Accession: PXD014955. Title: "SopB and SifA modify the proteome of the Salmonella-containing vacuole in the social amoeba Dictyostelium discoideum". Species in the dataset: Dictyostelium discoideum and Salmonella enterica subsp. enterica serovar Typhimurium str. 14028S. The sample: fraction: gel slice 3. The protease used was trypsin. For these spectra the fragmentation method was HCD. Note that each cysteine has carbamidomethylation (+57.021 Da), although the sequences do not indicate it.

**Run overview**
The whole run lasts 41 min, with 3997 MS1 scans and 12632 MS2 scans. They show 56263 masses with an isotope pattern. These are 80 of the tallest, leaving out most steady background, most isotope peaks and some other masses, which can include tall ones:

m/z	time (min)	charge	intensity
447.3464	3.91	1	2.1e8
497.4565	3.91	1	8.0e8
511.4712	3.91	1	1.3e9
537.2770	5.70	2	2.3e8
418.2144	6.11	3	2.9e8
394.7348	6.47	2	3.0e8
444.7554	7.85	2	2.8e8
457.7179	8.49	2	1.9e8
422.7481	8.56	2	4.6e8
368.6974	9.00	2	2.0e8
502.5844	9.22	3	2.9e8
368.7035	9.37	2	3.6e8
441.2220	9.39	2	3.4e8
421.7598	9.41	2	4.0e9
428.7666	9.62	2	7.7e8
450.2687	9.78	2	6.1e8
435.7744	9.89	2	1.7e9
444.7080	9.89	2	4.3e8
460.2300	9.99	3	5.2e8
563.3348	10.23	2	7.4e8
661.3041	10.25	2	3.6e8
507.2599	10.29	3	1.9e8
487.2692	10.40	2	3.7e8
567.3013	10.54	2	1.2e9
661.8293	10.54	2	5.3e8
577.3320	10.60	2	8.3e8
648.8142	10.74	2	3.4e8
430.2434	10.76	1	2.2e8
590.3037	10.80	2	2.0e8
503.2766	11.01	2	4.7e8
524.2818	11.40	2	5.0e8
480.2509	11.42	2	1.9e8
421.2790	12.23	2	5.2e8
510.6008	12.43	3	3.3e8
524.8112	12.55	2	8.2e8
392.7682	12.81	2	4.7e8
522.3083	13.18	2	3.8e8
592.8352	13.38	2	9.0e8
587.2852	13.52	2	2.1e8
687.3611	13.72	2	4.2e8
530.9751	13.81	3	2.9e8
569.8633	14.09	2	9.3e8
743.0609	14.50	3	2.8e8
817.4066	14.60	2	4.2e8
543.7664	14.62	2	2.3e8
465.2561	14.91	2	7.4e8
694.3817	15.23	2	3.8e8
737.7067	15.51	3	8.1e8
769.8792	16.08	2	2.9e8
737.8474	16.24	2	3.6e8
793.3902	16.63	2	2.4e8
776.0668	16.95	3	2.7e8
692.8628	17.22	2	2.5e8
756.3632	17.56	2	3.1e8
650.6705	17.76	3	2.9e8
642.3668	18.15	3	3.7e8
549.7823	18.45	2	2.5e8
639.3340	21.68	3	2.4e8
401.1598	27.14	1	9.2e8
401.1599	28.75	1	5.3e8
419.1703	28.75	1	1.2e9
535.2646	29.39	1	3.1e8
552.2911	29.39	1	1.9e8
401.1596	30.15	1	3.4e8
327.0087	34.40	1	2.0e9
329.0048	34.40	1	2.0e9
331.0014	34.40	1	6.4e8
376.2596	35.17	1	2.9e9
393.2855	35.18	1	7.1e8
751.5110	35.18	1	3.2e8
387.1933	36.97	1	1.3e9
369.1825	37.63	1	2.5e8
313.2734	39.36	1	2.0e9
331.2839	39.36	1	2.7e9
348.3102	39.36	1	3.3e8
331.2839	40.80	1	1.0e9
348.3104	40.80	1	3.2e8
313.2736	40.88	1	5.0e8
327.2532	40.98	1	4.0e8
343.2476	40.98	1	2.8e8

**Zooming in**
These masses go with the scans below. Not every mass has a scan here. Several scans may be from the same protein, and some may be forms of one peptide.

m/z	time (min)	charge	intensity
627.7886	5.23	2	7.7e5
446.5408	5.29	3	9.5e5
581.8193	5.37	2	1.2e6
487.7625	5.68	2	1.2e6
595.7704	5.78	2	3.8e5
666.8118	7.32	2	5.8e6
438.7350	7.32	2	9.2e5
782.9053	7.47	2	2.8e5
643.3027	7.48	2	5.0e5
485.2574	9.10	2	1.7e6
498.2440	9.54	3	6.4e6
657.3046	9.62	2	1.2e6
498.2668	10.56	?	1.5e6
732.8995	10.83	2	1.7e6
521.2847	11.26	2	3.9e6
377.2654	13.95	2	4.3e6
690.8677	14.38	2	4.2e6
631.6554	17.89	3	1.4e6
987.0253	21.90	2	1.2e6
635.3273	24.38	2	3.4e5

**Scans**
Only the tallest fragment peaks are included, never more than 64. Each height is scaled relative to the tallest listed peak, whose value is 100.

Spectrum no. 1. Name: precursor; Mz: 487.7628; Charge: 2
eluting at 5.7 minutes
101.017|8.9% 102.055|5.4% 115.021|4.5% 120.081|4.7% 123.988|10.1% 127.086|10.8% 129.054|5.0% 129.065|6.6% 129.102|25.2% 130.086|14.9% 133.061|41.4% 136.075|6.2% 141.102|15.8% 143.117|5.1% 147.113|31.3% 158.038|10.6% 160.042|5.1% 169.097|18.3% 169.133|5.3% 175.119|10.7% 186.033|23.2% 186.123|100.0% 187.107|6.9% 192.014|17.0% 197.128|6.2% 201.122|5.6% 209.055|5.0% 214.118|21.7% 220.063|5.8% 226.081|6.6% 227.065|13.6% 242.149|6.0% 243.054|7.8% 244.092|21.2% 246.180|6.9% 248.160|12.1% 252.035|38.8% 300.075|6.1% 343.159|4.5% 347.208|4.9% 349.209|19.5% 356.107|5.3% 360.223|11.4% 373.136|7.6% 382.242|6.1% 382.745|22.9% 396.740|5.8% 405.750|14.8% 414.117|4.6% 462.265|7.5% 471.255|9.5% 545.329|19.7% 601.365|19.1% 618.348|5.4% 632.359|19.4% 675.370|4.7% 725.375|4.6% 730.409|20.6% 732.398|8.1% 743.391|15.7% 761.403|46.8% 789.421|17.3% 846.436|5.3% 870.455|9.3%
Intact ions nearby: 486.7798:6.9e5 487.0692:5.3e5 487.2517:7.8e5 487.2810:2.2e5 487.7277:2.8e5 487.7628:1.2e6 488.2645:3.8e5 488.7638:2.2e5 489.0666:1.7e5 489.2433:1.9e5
Peptide candidates:
- NVESPVTTK: firm, 99%
Source protein: Nucleolar GTP-binding protein 2 (DDB_G0280289, Q54VK1)
Matched peaks: 147.113 (y1) | 248.160 (y2) | 349.209 (y3) | 545.329 (y5) | 632.359 (y6) | 761.403 (y7) | 214.118 (b2) | 343.159 (b3) | 129.102 (y1-H2O) | 130.086 (y1-NH3) | 743.391 (y7-H2O) | 186.123 (a2) | 102.055 (imm. E)

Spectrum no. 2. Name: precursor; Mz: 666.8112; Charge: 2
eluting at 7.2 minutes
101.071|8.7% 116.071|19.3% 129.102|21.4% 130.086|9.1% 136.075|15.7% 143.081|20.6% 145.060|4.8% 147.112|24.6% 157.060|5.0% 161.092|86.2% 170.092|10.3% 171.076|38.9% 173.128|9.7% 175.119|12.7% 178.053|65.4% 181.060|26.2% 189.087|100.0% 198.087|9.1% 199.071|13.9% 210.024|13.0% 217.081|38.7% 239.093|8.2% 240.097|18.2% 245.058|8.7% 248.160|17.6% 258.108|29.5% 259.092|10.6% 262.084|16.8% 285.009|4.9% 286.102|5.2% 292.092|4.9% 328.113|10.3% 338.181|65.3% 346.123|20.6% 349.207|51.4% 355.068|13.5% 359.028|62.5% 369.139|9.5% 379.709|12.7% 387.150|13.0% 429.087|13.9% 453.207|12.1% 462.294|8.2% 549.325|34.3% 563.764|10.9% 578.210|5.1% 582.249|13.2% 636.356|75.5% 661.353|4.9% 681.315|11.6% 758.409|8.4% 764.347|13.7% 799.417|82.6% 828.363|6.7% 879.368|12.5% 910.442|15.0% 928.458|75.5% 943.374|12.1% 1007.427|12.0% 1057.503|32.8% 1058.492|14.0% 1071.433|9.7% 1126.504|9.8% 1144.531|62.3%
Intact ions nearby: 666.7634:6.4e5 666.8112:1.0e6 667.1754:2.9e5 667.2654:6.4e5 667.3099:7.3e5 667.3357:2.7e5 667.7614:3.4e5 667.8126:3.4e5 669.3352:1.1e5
Peptide candidates:
- TSSEEYSSITTK: firm, 99%
Source protein: GPR180/TMEM145 transmembrane domain-containing protein (DDB_G0291340, Q54EU0)
Matched peaks: 147.112 (y1) | 248.160 (y2) | 349.207 (y3) | 462.294 (y4) | 549.325 (y5) | 636.356 (y6) | 799.417 (y7) | 928.458 (y8) | 1057.503 (y9) | 1144.531 (y10) | 189.087 (b2) | 129.102 (y1-H2O) | 130.086 (y1-NH3) | 910.442 (y8-H2O) | 563.764 (y10-H2O 2+) | 171.076 (b2-H2O) | 258.108 (b3-H2O) | 387.150 (b4-H2O) | 161.092 (a2) | 199.071 (SE-H2O internal) | 217.081 (SE internal) | 259.092 (EE internal) | 328.113 (SEE-H2O internal) | 346.123 (SEE internal) | 136.075 (imm. Y)

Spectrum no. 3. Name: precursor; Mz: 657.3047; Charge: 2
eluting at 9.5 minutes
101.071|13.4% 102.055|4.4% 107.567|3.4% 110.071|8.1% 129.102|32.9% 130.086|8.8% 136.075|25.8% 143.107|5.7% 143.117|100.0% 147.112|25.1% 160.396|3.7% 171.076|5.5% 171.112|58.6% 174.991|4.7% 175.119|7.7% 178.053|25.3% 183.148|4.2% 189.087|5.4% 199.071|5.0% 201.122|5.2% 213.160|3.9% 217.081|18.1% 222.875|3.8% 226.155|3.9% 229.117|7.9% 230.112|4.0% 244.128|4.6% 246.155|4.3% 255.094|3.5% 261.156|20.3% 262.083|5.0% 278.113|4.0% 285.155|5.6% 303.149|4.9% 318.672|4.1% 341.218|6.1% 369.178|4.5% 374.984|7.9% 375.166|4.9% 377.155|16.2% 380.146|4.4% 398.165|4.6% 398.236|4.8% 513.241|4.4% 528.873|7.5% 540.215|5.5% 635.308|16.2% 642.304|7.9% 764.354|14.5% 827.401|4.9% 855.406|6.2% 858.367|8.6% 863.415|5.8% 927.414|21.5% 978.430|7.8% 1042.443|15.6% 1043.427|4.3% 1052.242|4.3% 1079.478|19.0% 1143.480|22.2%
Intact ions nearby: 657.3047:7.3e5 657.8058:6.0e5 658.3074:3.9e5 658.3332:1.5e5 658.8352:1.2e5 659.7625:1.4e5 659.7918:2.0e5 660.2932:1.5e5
Peptide candidates:
- AVTDYENM[Oxidation]INK: firm, 99%
Source protein: Nucleolar GTP-binding protein 2 (DDB_G0280289, Q54VK1)
Matched peaks: 147.112 (y1) | 261.156 (y2) | 635.308 (y5) | 764.354 (y6) | 927.414 (y7) | 1042.443 (y8) | 1143.480 (y9) | 171.112 (b2) | 129.102 (y1-H2O) | 130.086 (y1-NH3) | 244.128 (y2-NH3) | 863.415 (y7-CH4SO) | 369.178 (b4-H2O) | 143.117 (a2) | 189.087 (TD-CO internal) | 199.071 (TD-H2O internal) | 201.122 (VT internal) | 217.081 (TD internal) | 262.083 (NM[Oxidation] internal) | 375.166 (NM[Oxidation]I internal) | 102.055 (imm. E) | 136.075 (imm. Y)

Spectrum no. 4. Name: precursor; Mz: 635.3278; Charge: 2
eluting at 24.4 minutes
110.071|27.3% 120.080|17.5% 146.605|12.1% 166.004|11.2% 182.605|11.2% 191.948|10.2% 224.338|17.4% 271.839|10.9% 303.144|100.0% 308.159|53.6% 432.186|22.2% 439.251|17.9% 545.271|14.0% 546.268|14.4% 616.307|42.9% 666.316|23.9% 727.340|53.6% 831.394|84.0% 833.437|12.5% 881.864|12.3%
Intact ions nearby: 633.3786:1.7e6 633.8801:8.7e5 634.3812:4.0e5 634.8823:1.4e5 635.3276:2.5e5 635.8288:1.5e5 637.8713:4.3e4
Peptide candidates:
- [Gln->pyro-Glu]-QTILSQALEHF: firm, 99%
Source protein: Guanine nucleotide-binding protein alpha-4 subunit (gpaD, P34042)
Matched peaks: 303.144 (y2) | 432.186 (y3) | 545.271 (y4) | 616.307 (y5) | 831.394 (y7) | 439.251 (b4) | 727.340 (y6-NH3) | 308.159 (b3-H2O) | 110.071 (imm. H) | 120.080 (imm. F)

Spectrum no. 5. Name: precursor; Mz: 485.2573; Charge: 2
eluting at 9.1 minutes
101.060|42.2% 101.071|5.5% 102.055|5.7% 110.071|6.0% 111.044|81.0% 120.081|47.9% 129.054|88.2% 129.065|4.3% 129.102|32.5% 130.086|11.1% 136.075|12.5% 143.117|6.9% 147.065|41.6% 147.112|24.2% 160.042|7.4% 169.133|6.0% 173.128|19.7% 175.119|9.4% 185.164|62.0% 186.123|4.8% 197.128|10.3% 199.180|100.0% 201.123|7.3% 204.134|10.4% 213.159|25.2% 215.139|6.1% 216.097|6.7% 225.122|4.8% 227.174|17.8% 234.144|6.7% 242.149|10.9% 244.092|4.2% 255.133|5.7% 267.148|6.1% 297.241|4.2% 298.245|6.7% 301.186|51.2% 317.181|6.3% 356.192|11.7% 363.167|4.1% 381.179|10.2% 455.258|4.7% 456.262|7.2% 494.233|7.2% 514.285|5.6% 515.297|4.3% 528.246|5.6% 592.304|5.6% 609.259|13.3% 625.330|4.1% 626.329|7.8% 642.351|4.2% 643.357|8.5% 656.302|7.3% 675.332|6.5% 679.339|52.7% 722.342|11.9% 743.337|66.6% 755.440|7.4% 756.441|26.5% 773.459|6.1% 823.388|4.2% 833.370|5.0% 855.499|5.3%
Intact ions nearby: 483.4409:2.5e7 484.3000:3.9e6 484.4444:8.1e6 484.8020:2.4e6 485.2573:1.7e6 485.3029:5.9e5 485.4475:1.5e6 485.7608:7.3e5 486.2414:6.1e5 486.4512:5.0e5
Peptide candidates:
- LISGAFM[Oxidation]SK: firm, 99%
Source protein: Nucleolar GTP-binding protein 2 (DDB_G0280289, Q54VK1)
Matched peaks: 147.112 (y1) | 234.144 (y2) | 381.179 (y3) | 528.246 (y4) | 656.302 (y6) | 743.337 (y7) | 227.174 (b2) | 129.102 (y1-H2O) | 130.086 (y1-NH3) | 317.181 (y3-CH4SO) | 363.167 (y3-H2O) | 592.304 (y6-CH4SO) | 679.339 (y7-CH4SO) | 199.180 (a2) | 216.097 (SGA internal) | 120.081 (imm. F)

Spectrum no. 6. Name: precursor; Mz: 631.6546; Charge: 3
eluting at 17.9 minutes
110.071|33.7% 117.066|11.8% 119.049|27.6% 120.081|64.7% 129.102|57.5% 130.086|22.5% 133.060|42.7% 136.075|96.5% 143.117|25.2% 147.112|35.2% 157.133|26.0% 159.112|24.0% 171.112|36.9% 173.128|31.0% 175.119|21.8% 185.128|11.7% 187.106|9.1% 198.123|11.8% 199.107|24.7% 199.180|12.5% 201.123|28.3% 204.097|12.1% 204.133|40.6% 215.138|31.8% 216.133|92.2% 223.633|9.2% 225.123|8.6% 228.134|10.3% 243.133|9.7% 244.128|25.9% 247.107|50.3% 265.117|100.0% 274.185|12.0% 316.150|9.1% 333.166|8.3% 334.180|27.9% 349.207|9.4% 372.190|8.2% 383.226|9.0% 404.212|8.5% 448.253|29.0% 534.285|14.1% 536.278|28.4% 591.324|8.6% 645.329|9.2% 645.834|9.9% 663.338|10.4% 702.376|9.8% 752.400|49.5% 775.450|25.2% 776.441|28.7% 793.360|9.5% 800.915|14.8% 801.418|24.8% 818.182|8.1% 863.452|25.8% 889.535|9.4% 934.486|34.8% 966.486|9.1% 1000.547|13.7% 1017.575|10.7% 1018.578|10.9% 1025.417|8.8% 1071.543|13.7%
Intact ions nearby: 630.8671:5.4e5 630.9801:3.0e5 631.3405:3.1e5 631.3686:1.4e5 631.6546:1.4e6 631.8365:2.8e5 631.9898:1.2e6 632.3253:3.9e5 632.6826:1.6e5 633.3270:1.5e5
Peptide candidates:
- EYPTLAFHASITNPFGK: firm, 99%
Source protein: Nucleolar GTP-binding protein 2 (DDB_G0280289, Q54VK1)
Matched peaks: 147.112 (y1) | 204.133 (y2) | 448.253 (y4) | 663.338 (y6) | 776.441 (y7) | 863.452 (y8) | 934.486 (y9) | 1071.543 (y10) | 536.278 (y10 2+) | 645.329 (y12 2+) | 752.400 (y14 2+) | 800.915 (y15 2+) | 534.285 (y15 3+) | 129.102 (y1-H2O) | 130.086 (y1-NH3) | 187.106 (y2-NH3) | 334.180 (y3-NH3) | 265.117 (a2) | 157.133 (LA-CO internal) | 171.112 (PT-CO internal) | 173.128 (SI-CO internal) | 185.128 (LA internal) | 199.107 (PT internal) | 201.123 (SI internal) | 215.138 (TL internal) | 383.226 (PTLA internal) | 110.071 (imm. H) | 120.081 (imm. F) | 136.075 (imm. Y) | 645.834 (y12 2+ isotope) | 801.418 (y15 2+ isotope)

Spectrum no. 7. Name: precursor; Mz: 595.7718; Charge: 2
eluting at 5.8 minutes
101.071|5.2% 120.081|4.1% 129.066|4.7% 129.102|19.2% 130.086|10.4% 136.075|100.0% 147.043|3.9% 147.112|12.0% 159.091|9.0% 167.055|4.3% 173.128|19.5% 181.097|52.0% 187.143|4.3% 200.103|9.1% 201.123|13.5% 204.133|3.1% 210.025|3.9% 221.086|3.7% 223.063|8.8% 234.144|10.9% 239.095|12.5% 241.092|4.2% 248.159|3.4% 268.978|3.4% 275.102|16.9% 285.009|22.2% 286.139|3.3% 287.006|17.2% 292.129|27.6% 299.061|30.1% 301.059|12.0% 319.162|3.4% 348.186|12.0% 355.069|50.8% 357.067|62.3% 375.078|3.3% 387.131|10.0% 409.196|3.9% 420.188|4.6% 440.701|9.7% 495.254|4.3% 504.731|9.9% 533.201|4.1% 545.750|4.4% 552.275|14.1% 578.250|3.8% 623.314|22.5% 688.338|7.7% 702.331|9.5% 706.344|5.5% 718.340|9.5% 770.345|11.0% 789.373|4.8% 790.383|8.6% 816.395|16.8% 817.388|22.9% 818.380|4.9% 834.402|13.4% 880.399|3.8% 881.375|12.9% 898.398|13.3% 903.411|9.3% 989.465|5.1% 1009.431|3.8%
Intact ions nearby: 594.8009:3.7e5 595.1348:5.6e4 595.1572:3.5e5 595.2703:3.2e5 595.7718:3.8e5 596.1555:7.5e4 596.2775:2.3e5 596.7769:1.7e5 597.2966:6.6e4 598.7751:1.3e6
Peptide candidates:
- YQQM[Oxidation]AGFNSK with an M+1 precursor: firm, 99%
Source protein: Nucleolar GTP-binding protein 2 (DDB_G0280289, Q54VK1)
Matched peaks: 147.112 (y1) | 234.144 (y2) | 348.186 (y3) | 495.254 (y4) | 552.275 (y5) | 623.314 (y6) | 770.345 (y7) | 898.398 (y8) | 292.129 (b2) | 420.188 (b3) | 129.102 (y1-H2O) | 130.086 (y1-NH3) | 834.402 (y8-CH4SO) | 880.399 (y8-H2O) | 881.375 (y8-NH3) | 440.701 (y8-H2O 2+) | 1009.431 (y9-NH3) | 504.731 (y9-H2O 2+) | 275.102 (b2-NH3) | 101.071 (imm. Q) | 120.081 (imm. F) | 136.075 (imm. Y)

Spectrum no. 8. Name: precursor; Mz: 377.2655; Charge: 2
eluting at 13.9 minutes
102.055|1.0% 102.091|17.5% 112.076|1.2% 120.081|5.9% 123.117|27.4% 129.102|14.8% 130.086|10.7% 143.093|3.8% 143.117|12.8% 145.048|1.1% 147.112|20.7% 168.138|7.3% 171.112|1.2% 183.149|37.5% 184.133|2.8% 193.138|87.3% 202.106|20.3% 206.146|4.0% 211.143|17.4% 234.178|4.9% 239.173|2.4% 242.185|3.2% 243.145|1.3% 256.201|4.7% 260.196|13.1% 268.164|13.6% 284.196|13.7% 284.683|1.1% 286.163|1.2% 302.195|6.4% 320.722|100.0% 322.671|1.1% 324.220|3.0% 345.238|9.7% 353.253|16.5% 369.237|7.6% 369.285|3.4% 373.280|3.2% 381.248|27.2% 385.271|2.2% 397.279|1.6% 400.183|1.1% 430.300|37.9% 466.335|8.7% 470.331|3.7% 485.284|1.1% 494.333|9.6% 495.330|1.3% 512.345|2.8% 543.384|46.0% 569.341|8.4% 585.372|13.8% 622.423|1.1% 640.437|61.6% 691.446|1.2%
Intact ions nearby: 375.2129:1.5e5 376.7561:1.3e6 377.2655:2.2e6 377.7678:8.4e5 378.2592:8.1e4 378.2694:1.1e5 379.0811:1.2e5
Peptide candidates:
- LPLGLLK: good, 95%
Source protein: Nucleolar GTP-binding protein 2 (DDB_G0280289, Q54VK1)
Matched peaks: 147.112 (y1) | 260.196 (y2) | 373.280 (y3) | 430.300 (y4) | 543.384 (y5) | 640.437 (y6) | 320.722 (y6 2+) | 211.143 (b2) | 381.248 (b4) | 494.333 (b5) | 129.102 (y1-H2O) | 130.086 (y1-NH3) | 242.185 (y2-H2O) | 183.149 (a2) | 353.253 (a4) | 466.335 (a5) | 143.117 (LG-CO internal) | 171.112 (LG internal) | 268.164 (PLG internal) | 284.196 (LGL internal) | 397.279 (LGLL internal)

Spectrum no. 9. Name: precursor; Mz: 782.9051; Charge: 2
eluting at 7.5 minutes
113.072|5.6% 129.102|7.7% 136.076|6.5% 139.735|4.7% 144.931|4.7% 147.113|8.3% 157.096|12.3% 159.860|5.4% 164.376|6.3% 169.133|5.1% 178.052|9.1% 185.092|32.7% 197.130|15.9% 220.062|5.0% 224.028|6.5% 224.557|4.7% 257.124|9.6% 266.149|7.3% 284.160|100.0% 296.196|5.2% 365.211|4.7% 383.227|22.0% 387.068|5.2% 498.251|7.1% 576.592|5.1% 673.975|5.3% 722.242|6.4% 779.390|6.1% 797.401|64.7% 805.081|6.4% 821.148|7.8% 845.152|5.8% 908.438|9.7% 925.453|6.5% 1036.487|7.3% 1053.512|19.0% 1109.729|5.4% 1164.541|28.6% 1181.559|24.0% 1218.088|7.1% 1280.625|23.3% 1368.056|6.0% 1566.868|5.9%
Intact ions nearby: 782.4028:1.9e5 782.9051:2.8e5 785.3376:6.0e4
Peptide candidates:
- SPVVQQQPTTSTYK with an M+1 precursor: firm, 99%
Source protein: HP domain-containing protein (vilD, Q54S11)
Matched peaks: 147.113 (y1) | 498.251 (y4) | 797.401 (y7) | 925.453 (y8) | 1053.512 (y9) | 1181.559 (y10) | 1280.625 (y11) | 185.092 (b2) | 284.160 (b3) | 383.227 (b4) | 129.102 (y1-H2O) | 779.390 (y7-H2O) | 908.438 (y8-NH3) | 1036.487 (y9-NH3) | 1164.541 (y10-NH3) | 266.149 (b3-H2O) | 365.211 (b4-H2O) | 157.096 (a2) | 257.124 (QQ internal) | 296.196 (PVV internal) | 136.076 (imm. Y)

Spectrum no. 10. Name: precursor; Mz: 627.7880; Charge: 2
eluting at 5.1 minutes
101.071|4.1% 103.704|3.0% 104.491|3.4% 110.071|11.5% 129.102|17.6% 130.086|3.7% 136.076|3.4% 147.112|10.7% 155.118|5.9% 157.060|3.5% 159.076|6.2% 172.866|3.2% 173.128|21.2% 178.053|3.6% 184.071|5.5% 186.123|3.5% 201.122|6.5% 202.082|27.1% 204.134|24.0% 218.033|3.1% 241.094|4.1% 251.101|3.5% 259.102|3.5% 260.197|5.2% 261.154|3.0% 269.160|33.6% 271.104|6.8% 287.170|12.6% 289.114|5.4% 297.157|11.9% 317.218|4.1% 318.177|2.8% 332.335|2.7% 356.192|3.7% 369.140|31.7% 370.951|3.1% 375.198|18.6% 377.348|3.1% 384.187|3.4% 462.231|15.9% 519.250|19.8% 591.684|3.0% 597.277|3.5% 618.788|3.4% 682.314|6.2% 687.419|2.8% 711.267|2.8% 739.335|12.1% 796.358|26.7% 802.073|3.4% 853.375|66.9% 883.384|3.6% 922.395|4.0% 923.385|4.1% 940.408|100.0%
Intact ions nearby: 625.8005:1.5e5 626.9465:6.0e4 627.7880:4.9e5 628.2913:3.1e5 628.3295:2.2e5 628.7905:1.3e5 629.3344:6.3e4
Peptide candidates:
- SINSNNGYGSNK: good, 90%
Source protein: Rab GTPase domain-containing protein (DDB_G0286513, Q54LP6)
Matched peaks: 147.112 (y1) | 261.154 (y2) | 739.335 (y7) | 853.375 (y8) | 940.408 (y9) | 201.122 (b2) | 129.102 (y1-H2O) | 130.086 (y1-NH3) | 922.395 (y9-H2O) | 923.385 (y9-NH3) | 297.157 (b3-H2O) | 384.187 (b4-H2O) | 173.128 (a2) | 287.170 (a3) | 618.788 (precursor-H2O 2+) | 184.071 (NS-H2O internal) | 202.082 (NS internal) | 241.094 (GSN-H2O internal) | 259.102 (GSN internal) | 136.076 (imm. Y)

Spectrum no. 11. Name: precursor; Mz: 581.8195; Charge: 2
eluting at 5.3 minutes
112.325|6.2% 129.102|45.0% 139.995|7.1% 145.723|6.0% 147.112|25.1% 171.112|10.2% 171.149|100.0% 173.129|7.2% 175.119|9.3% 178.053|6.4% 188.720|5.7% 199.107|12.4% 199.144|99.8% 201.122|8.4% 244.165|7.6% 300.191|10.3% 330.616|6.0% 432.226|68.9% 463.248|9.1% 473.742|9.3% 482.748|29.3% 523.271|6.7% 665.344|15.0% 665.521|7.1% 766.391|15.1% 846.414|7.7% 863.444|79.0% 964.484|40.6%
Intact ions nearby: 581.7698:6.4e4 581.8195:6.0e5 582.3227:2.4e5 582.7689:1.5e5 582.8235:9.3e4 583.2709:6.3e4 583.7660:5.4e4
Peptide candidates:
- VVTPTTTTTNK: firm, 99%
Source protein: Nucleolar GTP-binding protein 2 (DDB_G0280289, Q54VK1)
Matched peaks: 147.112 (y1) | 463.248 (y4) | 665.344 (y6) | 766.391 (y7) | 863.444 (y8) | 432.226 (y8 2+) | 964.484 (y9) | 482.748 (y9 2+) | 199.144 (b2) | 300.191 (b3) | 129.102 (y1-H2O) | 846.414 (y8-NH3) | 473.742 (y9-H2O 2+) | 523.271 (y10-H2O 2+) | 171.149 (a2) | 171.112 (TP-CO internal) | 173.129 (VT-CO internal) | 199.107 (TP internal) | 201.122 (VT internal)

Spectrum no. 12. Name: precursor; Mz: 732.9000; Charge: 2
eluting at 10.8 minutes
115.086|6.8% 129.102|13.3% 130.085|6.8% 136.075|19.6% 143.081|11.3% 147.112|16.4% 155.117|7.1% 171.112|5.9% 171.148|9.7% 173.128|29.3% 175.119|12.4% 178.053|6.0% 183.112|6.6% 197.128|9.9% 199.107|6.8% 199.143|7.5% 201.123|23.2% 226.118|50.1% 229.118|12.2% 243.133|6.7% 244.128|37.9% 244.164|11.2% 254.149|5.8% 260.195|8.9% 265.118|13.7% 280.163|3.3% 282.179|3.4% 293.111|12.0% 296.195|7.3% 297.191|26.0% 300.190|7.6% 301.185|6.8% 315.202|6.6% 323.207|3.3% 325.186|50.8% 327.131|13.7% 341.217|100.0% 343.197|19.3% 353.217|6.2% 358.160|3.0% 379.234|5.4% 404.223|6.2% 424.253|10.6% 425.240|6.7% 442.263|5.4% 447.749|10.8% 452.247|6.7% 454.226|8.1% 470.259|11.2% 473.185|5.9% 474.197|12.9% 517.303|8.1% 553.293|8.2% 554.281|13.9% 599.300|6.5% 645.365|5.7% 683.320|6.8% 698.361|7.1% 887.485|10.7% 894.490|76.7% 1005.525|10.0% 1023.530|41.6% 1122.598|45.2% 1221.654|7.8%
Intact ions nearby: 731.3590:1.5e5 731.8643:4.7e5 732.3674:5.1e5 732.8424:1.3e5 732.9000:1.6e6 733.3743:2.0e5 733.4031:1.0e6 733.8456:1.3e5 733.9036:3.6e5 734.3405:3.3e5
Peptide candidates:
- AATVVEPVVEEPPK: firm, 99%
Source protein: Nucleolar GTP-binding protein 2 (DDB_G0280289, Q54VK1)
Matched peaks: 147.112 (y1) | 244.164 (y2) | 341.217 (y3) | 470.259 (y4) | 599.300 (y5) | 894.490 (y8) | 447.749 (y8 2+) | 1023.530 (y9) | 1122.598 (y10) | 143.081 (b2) | 244.128 (b3) | 343.197 (b4) | 442.263 (b5) | 129.102 (y1-H2O) | 130.085 (y1-NH3) | 323.207 (y3-H2O) | 452.247 (y4-H2O) | 1005.525 (y9-H2O) | 226.118 (b3-H2O) | 325.186 (b4-H2O) | 424.253 (b5-H2O) | 553.293 (b6-H2O) | 115.086 (a2) | 315.202 (a4) | 171.148 (VV-CO internal) | 173.128 (TV-CO internal) | 183.112 (TV-H2O internal) | 197.128 (PV internal) | 199.143 (VV internal) | 201.123 (TV internal) | 229.118 (VE internal) | 282.179 (TVV-H2O internal) | 296.195 (PVV internal) | 300.190 (TVV internal) | 358.160 (VEE internal) | 425.240 (VVEP internal) | 554.281 (PVVEE internal)

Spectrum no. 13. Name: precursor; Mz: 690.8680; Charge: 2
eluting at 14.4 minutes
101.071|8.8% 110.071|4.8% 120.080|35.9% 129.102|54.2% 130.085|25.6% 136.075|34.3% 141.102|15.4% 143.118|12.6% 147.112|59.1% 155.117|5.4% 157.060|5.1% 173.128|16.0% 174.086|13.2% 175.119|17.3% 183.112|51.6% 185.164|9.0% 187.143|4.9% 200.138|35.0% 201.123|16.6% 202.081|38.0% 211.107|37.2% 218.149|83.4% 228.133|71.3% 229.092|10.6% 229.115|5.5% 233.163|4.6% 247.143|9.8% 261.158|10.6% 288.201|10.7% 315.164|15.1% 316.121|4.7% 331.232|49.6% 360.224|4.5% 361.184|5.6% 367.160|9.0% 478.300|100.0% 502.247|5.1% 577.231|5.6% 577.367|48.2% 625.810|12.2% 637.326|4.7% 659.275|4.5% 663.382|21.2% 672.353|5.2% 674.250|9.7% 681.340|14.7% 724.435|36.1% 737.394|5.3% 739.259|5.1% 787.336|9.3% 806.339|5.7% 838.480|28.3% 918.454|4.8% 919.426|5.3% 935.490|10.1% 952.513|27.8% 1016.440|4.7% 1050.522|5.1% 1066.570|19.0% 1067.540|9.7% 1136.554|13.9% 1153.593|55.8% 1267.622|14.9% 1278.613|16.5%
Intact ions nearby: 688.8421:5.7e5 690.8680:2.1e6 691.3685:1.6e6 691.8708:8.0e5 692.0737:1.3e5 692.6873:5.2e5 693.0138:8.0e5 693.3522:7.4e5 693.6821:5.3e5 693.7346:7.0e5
Peptide candidates:
- INSNNNFVFLAK: firm, 99%
Source protein: GPR180/TMEM145 transmembrane domain-containing protein (DDB_G0291340, Q54EU0)
Matched peaks: 147.112 (y1) | 218.149 (y2) | 331.232 (y3) | 478.300 (y4) | 577.367 (y5) | 724.435 (y6) | 838.480 (y7) | 952.513 (y8) | 1066.570 (y9) | 1153.593 (y10) | 228.133 (b2) | 315.164 (b3) | 129.102 (y1-H2O) | 130.085 (y1-NH3) | 201.123 (y2-NH3) | 935.490 (y8-NH3) | 625.810 (y11-NH3 2+) | 211.107 (b2-NH3) | 787.336 (b7-NH3) | 200.138 (a2) | 174.086 (NS-CO internal) | 202.081 (NS internal) | 229.092 (NN internal) | 233.163 (FL-CO internal) | 247.143 (FV internal) | 261.158 (FL internal) | 316.121 (NSN internal) | 360.224 (VFL internal) | 361.184 (NFV internal) | 120.080 (imm. F)

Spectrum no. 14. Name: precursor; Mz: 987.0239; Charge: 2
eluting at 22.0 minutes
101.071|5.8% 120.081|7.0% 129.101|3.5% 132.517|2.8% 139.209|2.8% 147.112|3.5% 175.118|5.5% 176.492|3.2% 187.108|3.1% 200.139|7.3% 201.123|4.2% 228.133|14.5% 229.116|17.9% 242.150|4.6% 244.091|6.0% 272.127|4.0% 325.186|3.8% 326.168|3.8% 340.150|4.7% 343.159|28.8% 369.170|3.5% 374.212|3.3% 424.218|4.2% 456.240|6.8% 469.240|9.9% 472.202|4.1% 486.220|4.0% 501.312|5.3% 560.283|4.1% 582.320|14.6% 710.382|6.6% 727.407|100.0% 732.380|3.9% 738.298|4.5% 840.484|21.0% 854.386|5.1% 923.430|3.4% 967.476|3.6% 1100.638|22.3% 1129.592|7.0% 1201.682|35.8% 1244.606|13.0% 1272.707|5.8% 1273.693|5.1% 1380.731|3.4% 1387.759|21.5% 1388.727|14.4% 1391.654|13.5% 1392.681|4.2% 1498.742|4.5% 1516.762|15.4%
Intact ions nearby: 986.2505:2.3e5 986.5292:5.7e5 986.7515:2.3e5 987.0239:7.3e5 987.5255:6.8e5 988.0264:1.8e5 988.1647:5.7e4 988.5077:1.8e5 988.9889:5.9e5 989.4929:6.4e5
Peptide candidates:
- VENLEDATIFIPEVLNR with an M+1 precursor: firm, 99%
Source protein: Nucleolar GTP-binding protein 2 (DDB_G0280289, Q54VK1)
Matched peaks: 175.118 (y1) | 501.312 (y4) | 727.407 (y6) | 840.484 (y7) | 1100.638 (y9) | 1201.682 (y10) | 1272.707 (y11) | 1387.759 (y12) | 229.116 (b2) | 343.159 (b3) | 456.240 (b4) | 710.382 (y6-NH3) | 854.386 (b8-H2O) | 967.476 (b9-H2O) | 201.123 (a2) | 200.139 (NL-CO internal) | 228.133 (NL internal) | 244.091 (EN internal) | 326.168 (PEV internal) | 472.202 (NLED internal) | 486.220 (ENLE internal) | 120.081 (imm. F)

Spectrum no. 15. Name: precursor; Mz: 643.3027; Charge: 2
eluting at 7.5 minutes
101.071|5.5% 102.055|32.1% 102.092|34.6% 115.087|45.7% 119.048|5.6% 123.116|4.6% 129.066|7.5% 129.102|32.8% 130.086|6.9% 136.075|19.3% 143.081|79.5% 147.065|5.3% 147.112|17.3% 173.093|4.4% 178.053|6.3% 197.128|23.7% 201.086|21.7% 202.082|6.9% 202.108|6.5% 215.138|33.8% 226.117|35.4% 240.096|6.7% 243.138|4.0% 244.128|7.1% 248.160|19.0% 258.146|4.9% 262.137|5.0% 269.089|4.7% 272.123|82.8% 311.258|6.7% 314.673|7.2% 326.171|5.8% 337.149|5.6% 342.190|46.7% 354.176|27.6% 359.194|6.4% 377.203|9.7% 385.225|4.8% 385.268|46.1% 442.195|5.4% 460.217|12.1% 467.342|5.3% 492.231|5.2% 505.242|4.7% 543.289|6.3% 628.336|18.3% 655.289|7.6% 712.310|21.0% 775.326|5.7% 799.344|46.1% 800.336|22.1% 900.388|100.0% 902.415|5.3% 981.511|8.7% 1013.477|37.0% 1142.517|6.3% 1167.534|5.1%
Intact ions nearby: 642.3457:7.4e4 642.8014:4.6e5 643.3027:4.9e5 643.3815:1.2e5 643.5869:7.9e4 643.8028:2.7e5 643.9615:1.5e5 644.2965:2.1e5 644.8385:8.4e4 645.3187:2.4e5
Peptide candidates:
- AAEITSGYDETK with an M+1 precursor: firm, 99%
Source protein: Nucleolar GTP-binding protein 2 (DDB_G0280289, Q54VK1)
Matched peaks: 147.112 (y1) | 248.160 (y2) | 377.203 (y3) | 492.231 (y4) | 655.289 (y5) | 712.310 (y6) | 799.344 (y7) | 900.388 (y8) | 1013.477 (y9) | 1142.517 (y10) | 143.081 (b2) | 272.123 (b3) | 129.102 (y1-H2O) | 130.086 (y1-NH3) | 359.194 (y3-H2O) | 115.087 (a2) | 244.128 (a3) | 173.093 (AE-CO internal) | 197.128 (IT-H2O internal) | 201.086 (AE internal) | 215.138 (IT internal) | 102.055 (imm. E) | 136.075 (imm. Y)

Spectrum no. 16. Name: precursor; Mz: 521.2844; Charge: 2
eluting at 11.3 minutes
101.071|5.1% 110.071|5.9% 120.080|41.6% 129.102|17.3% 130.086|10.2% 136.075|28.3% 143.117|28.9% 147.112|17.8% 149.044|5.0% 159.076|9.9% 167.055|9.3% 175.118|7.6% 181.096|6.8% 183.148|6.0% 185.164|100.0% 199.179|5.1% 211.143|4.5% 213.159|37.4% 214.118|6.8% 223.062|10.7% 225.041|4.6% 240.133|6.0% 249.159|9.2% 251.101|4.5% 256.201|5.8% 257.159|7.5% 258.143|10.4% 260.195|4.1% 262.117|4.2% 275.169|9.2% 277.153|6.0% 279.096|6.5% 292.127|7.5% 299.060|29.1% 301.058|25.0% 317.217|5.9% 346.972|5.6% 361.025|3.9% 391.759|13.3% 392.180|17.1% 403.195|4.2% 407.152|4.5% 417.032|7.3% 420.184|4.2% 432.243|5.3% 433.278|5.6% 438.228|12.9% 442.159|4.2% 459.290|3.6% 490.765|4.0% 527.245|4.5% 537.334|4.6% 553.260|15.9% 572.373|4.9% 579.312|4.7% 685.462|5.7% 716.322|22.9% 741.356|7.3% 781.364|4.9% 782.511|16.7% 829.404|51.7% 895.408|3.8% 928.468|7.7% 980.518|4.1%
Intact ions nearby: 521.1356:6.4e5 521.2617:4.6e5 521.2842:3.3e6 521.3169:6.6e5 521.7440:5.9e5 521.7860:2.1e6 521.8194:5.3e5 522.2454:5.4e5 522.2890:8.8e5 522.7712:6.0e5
Peptide candidates:
- LVLYDYQK: firm, 99%
Source protein: Nucleolar GTP-binding protein 2 (DDB_G0280289, Q54VK1)
Matched peaks: 147.112 (y1) | 275.169 (y2) | 438.228 (y3) | 553.260 (y4) | 716.322 (y5) | 829.404 (y6) | 928.468 (y7) | 213.159 (b2) | 129.102 (y1-H2O) | 130.086 (y1-NH3) | 257.159 (y2-H2O) | 258.143 (y2-NH3) | 185.164 (a2) | 249.159 (LY-CO internal) | 251.101 (YD-CO internal) | 277.153 (LY internal) | 279.096 (YD internal) | 292.127 (YQ internal) | 392.180 (LYD internal) | 407.152 (DYQ internal) | 442.159 (YDY internal) | 101.071 (imm. Q) | 136.075 (imm. Y)

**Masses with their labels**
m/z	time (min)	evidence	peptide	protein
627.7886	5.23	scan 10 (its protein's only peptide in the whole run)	SINSNNGYGSNK	Rab GTPase domain-containing protein (Q54LP6) (rests on one peptide)
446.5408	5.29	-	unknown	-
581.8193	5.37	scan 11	VVTPTTTTTNK	Nucleolar GTP-binding protein 2 (Q54VK1)
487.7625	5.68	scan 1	NVESPVTTK	Nucleolar GTP-binding protein 2 (Q54VK1)
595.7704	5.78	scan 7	YQQM[Oxidation]AGFNSK with an M+1 precursor	Nucleolar GTP-binding protein 2 (Q54VK1)
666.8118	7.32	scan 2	TSSEEYSSITTK	GPR180/TMEM145 transmembrane domain-containing protein (Q54EU0)
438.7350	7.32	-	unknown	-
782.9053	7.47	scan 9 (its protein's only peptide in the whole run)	SPVVQQQPTTSTYK with an M+1 precursor	vilD (rests on one peptide)
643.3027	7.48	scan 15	AAEITSGYDETK with an M+1 precursor	Nucleolar GTP-binding protein 2 (Q54VK1)
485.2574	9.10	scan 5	LISGAFM[Oxidation]SK	Nucleolar GTP-binding protein 2 (Q54VK1)
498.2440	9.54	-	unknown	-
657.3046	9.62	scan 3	AVTDYENM[Oxidation]INK	Nucleolar GTP-binding protein 2 (Q54VK1)
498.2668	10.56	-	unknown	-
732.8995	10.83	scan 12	AATVVEPVVEEPPK	Nucleolar GTP-binding protein 2 (Q54VK1)
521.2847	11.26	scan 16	LVLYDYQK	Nucleolar GTP-binding protein 2 (Q54VK1)
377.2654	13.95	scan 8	LPLGLLK	Nucleolar GTP-binding protein 2 (Q54VK1)
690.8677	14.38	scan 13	INSNNNFVFLAK	GPR180/TMEM145 transmembrane domain-containing protein (Q54EU0)
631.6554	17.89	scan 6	EYPTLAFHASITNPFGK	Nucleolar GTP-binding protein 2 (Q54VK1)
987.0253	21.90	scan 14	VENLEDATIFIPEVLNR with an M+1 precursor	Nucleolar GTP-binding protein 2 (Q54VK1)
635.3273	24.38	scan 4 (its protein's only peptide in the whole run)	[Gln->pyro-Glu]-QTILSQALEHF	gpaD (rests on one peptide)

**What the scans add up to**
- Scans 1, 3, 5, 6, 7, 8, 11, 12, 14, 15 and 16: 11 peptides of Nucleolar GTP-binding protein 2 (DDB_G0280289, Q54VK1). These scans cover residues 63-71, 121-127, 160-182, 278-294, 387-403, 449-456, 649-657, 669-679, 824-837 and 971-980 of its 986 residues.
- Scans 2 and 13: 2 peptides of GPR180/TMEM145 transmembrane domain-containing protein (DDB_G0291340, Q54EU0). These scans cover residues 30-41 and 403-414 of its 420 residues.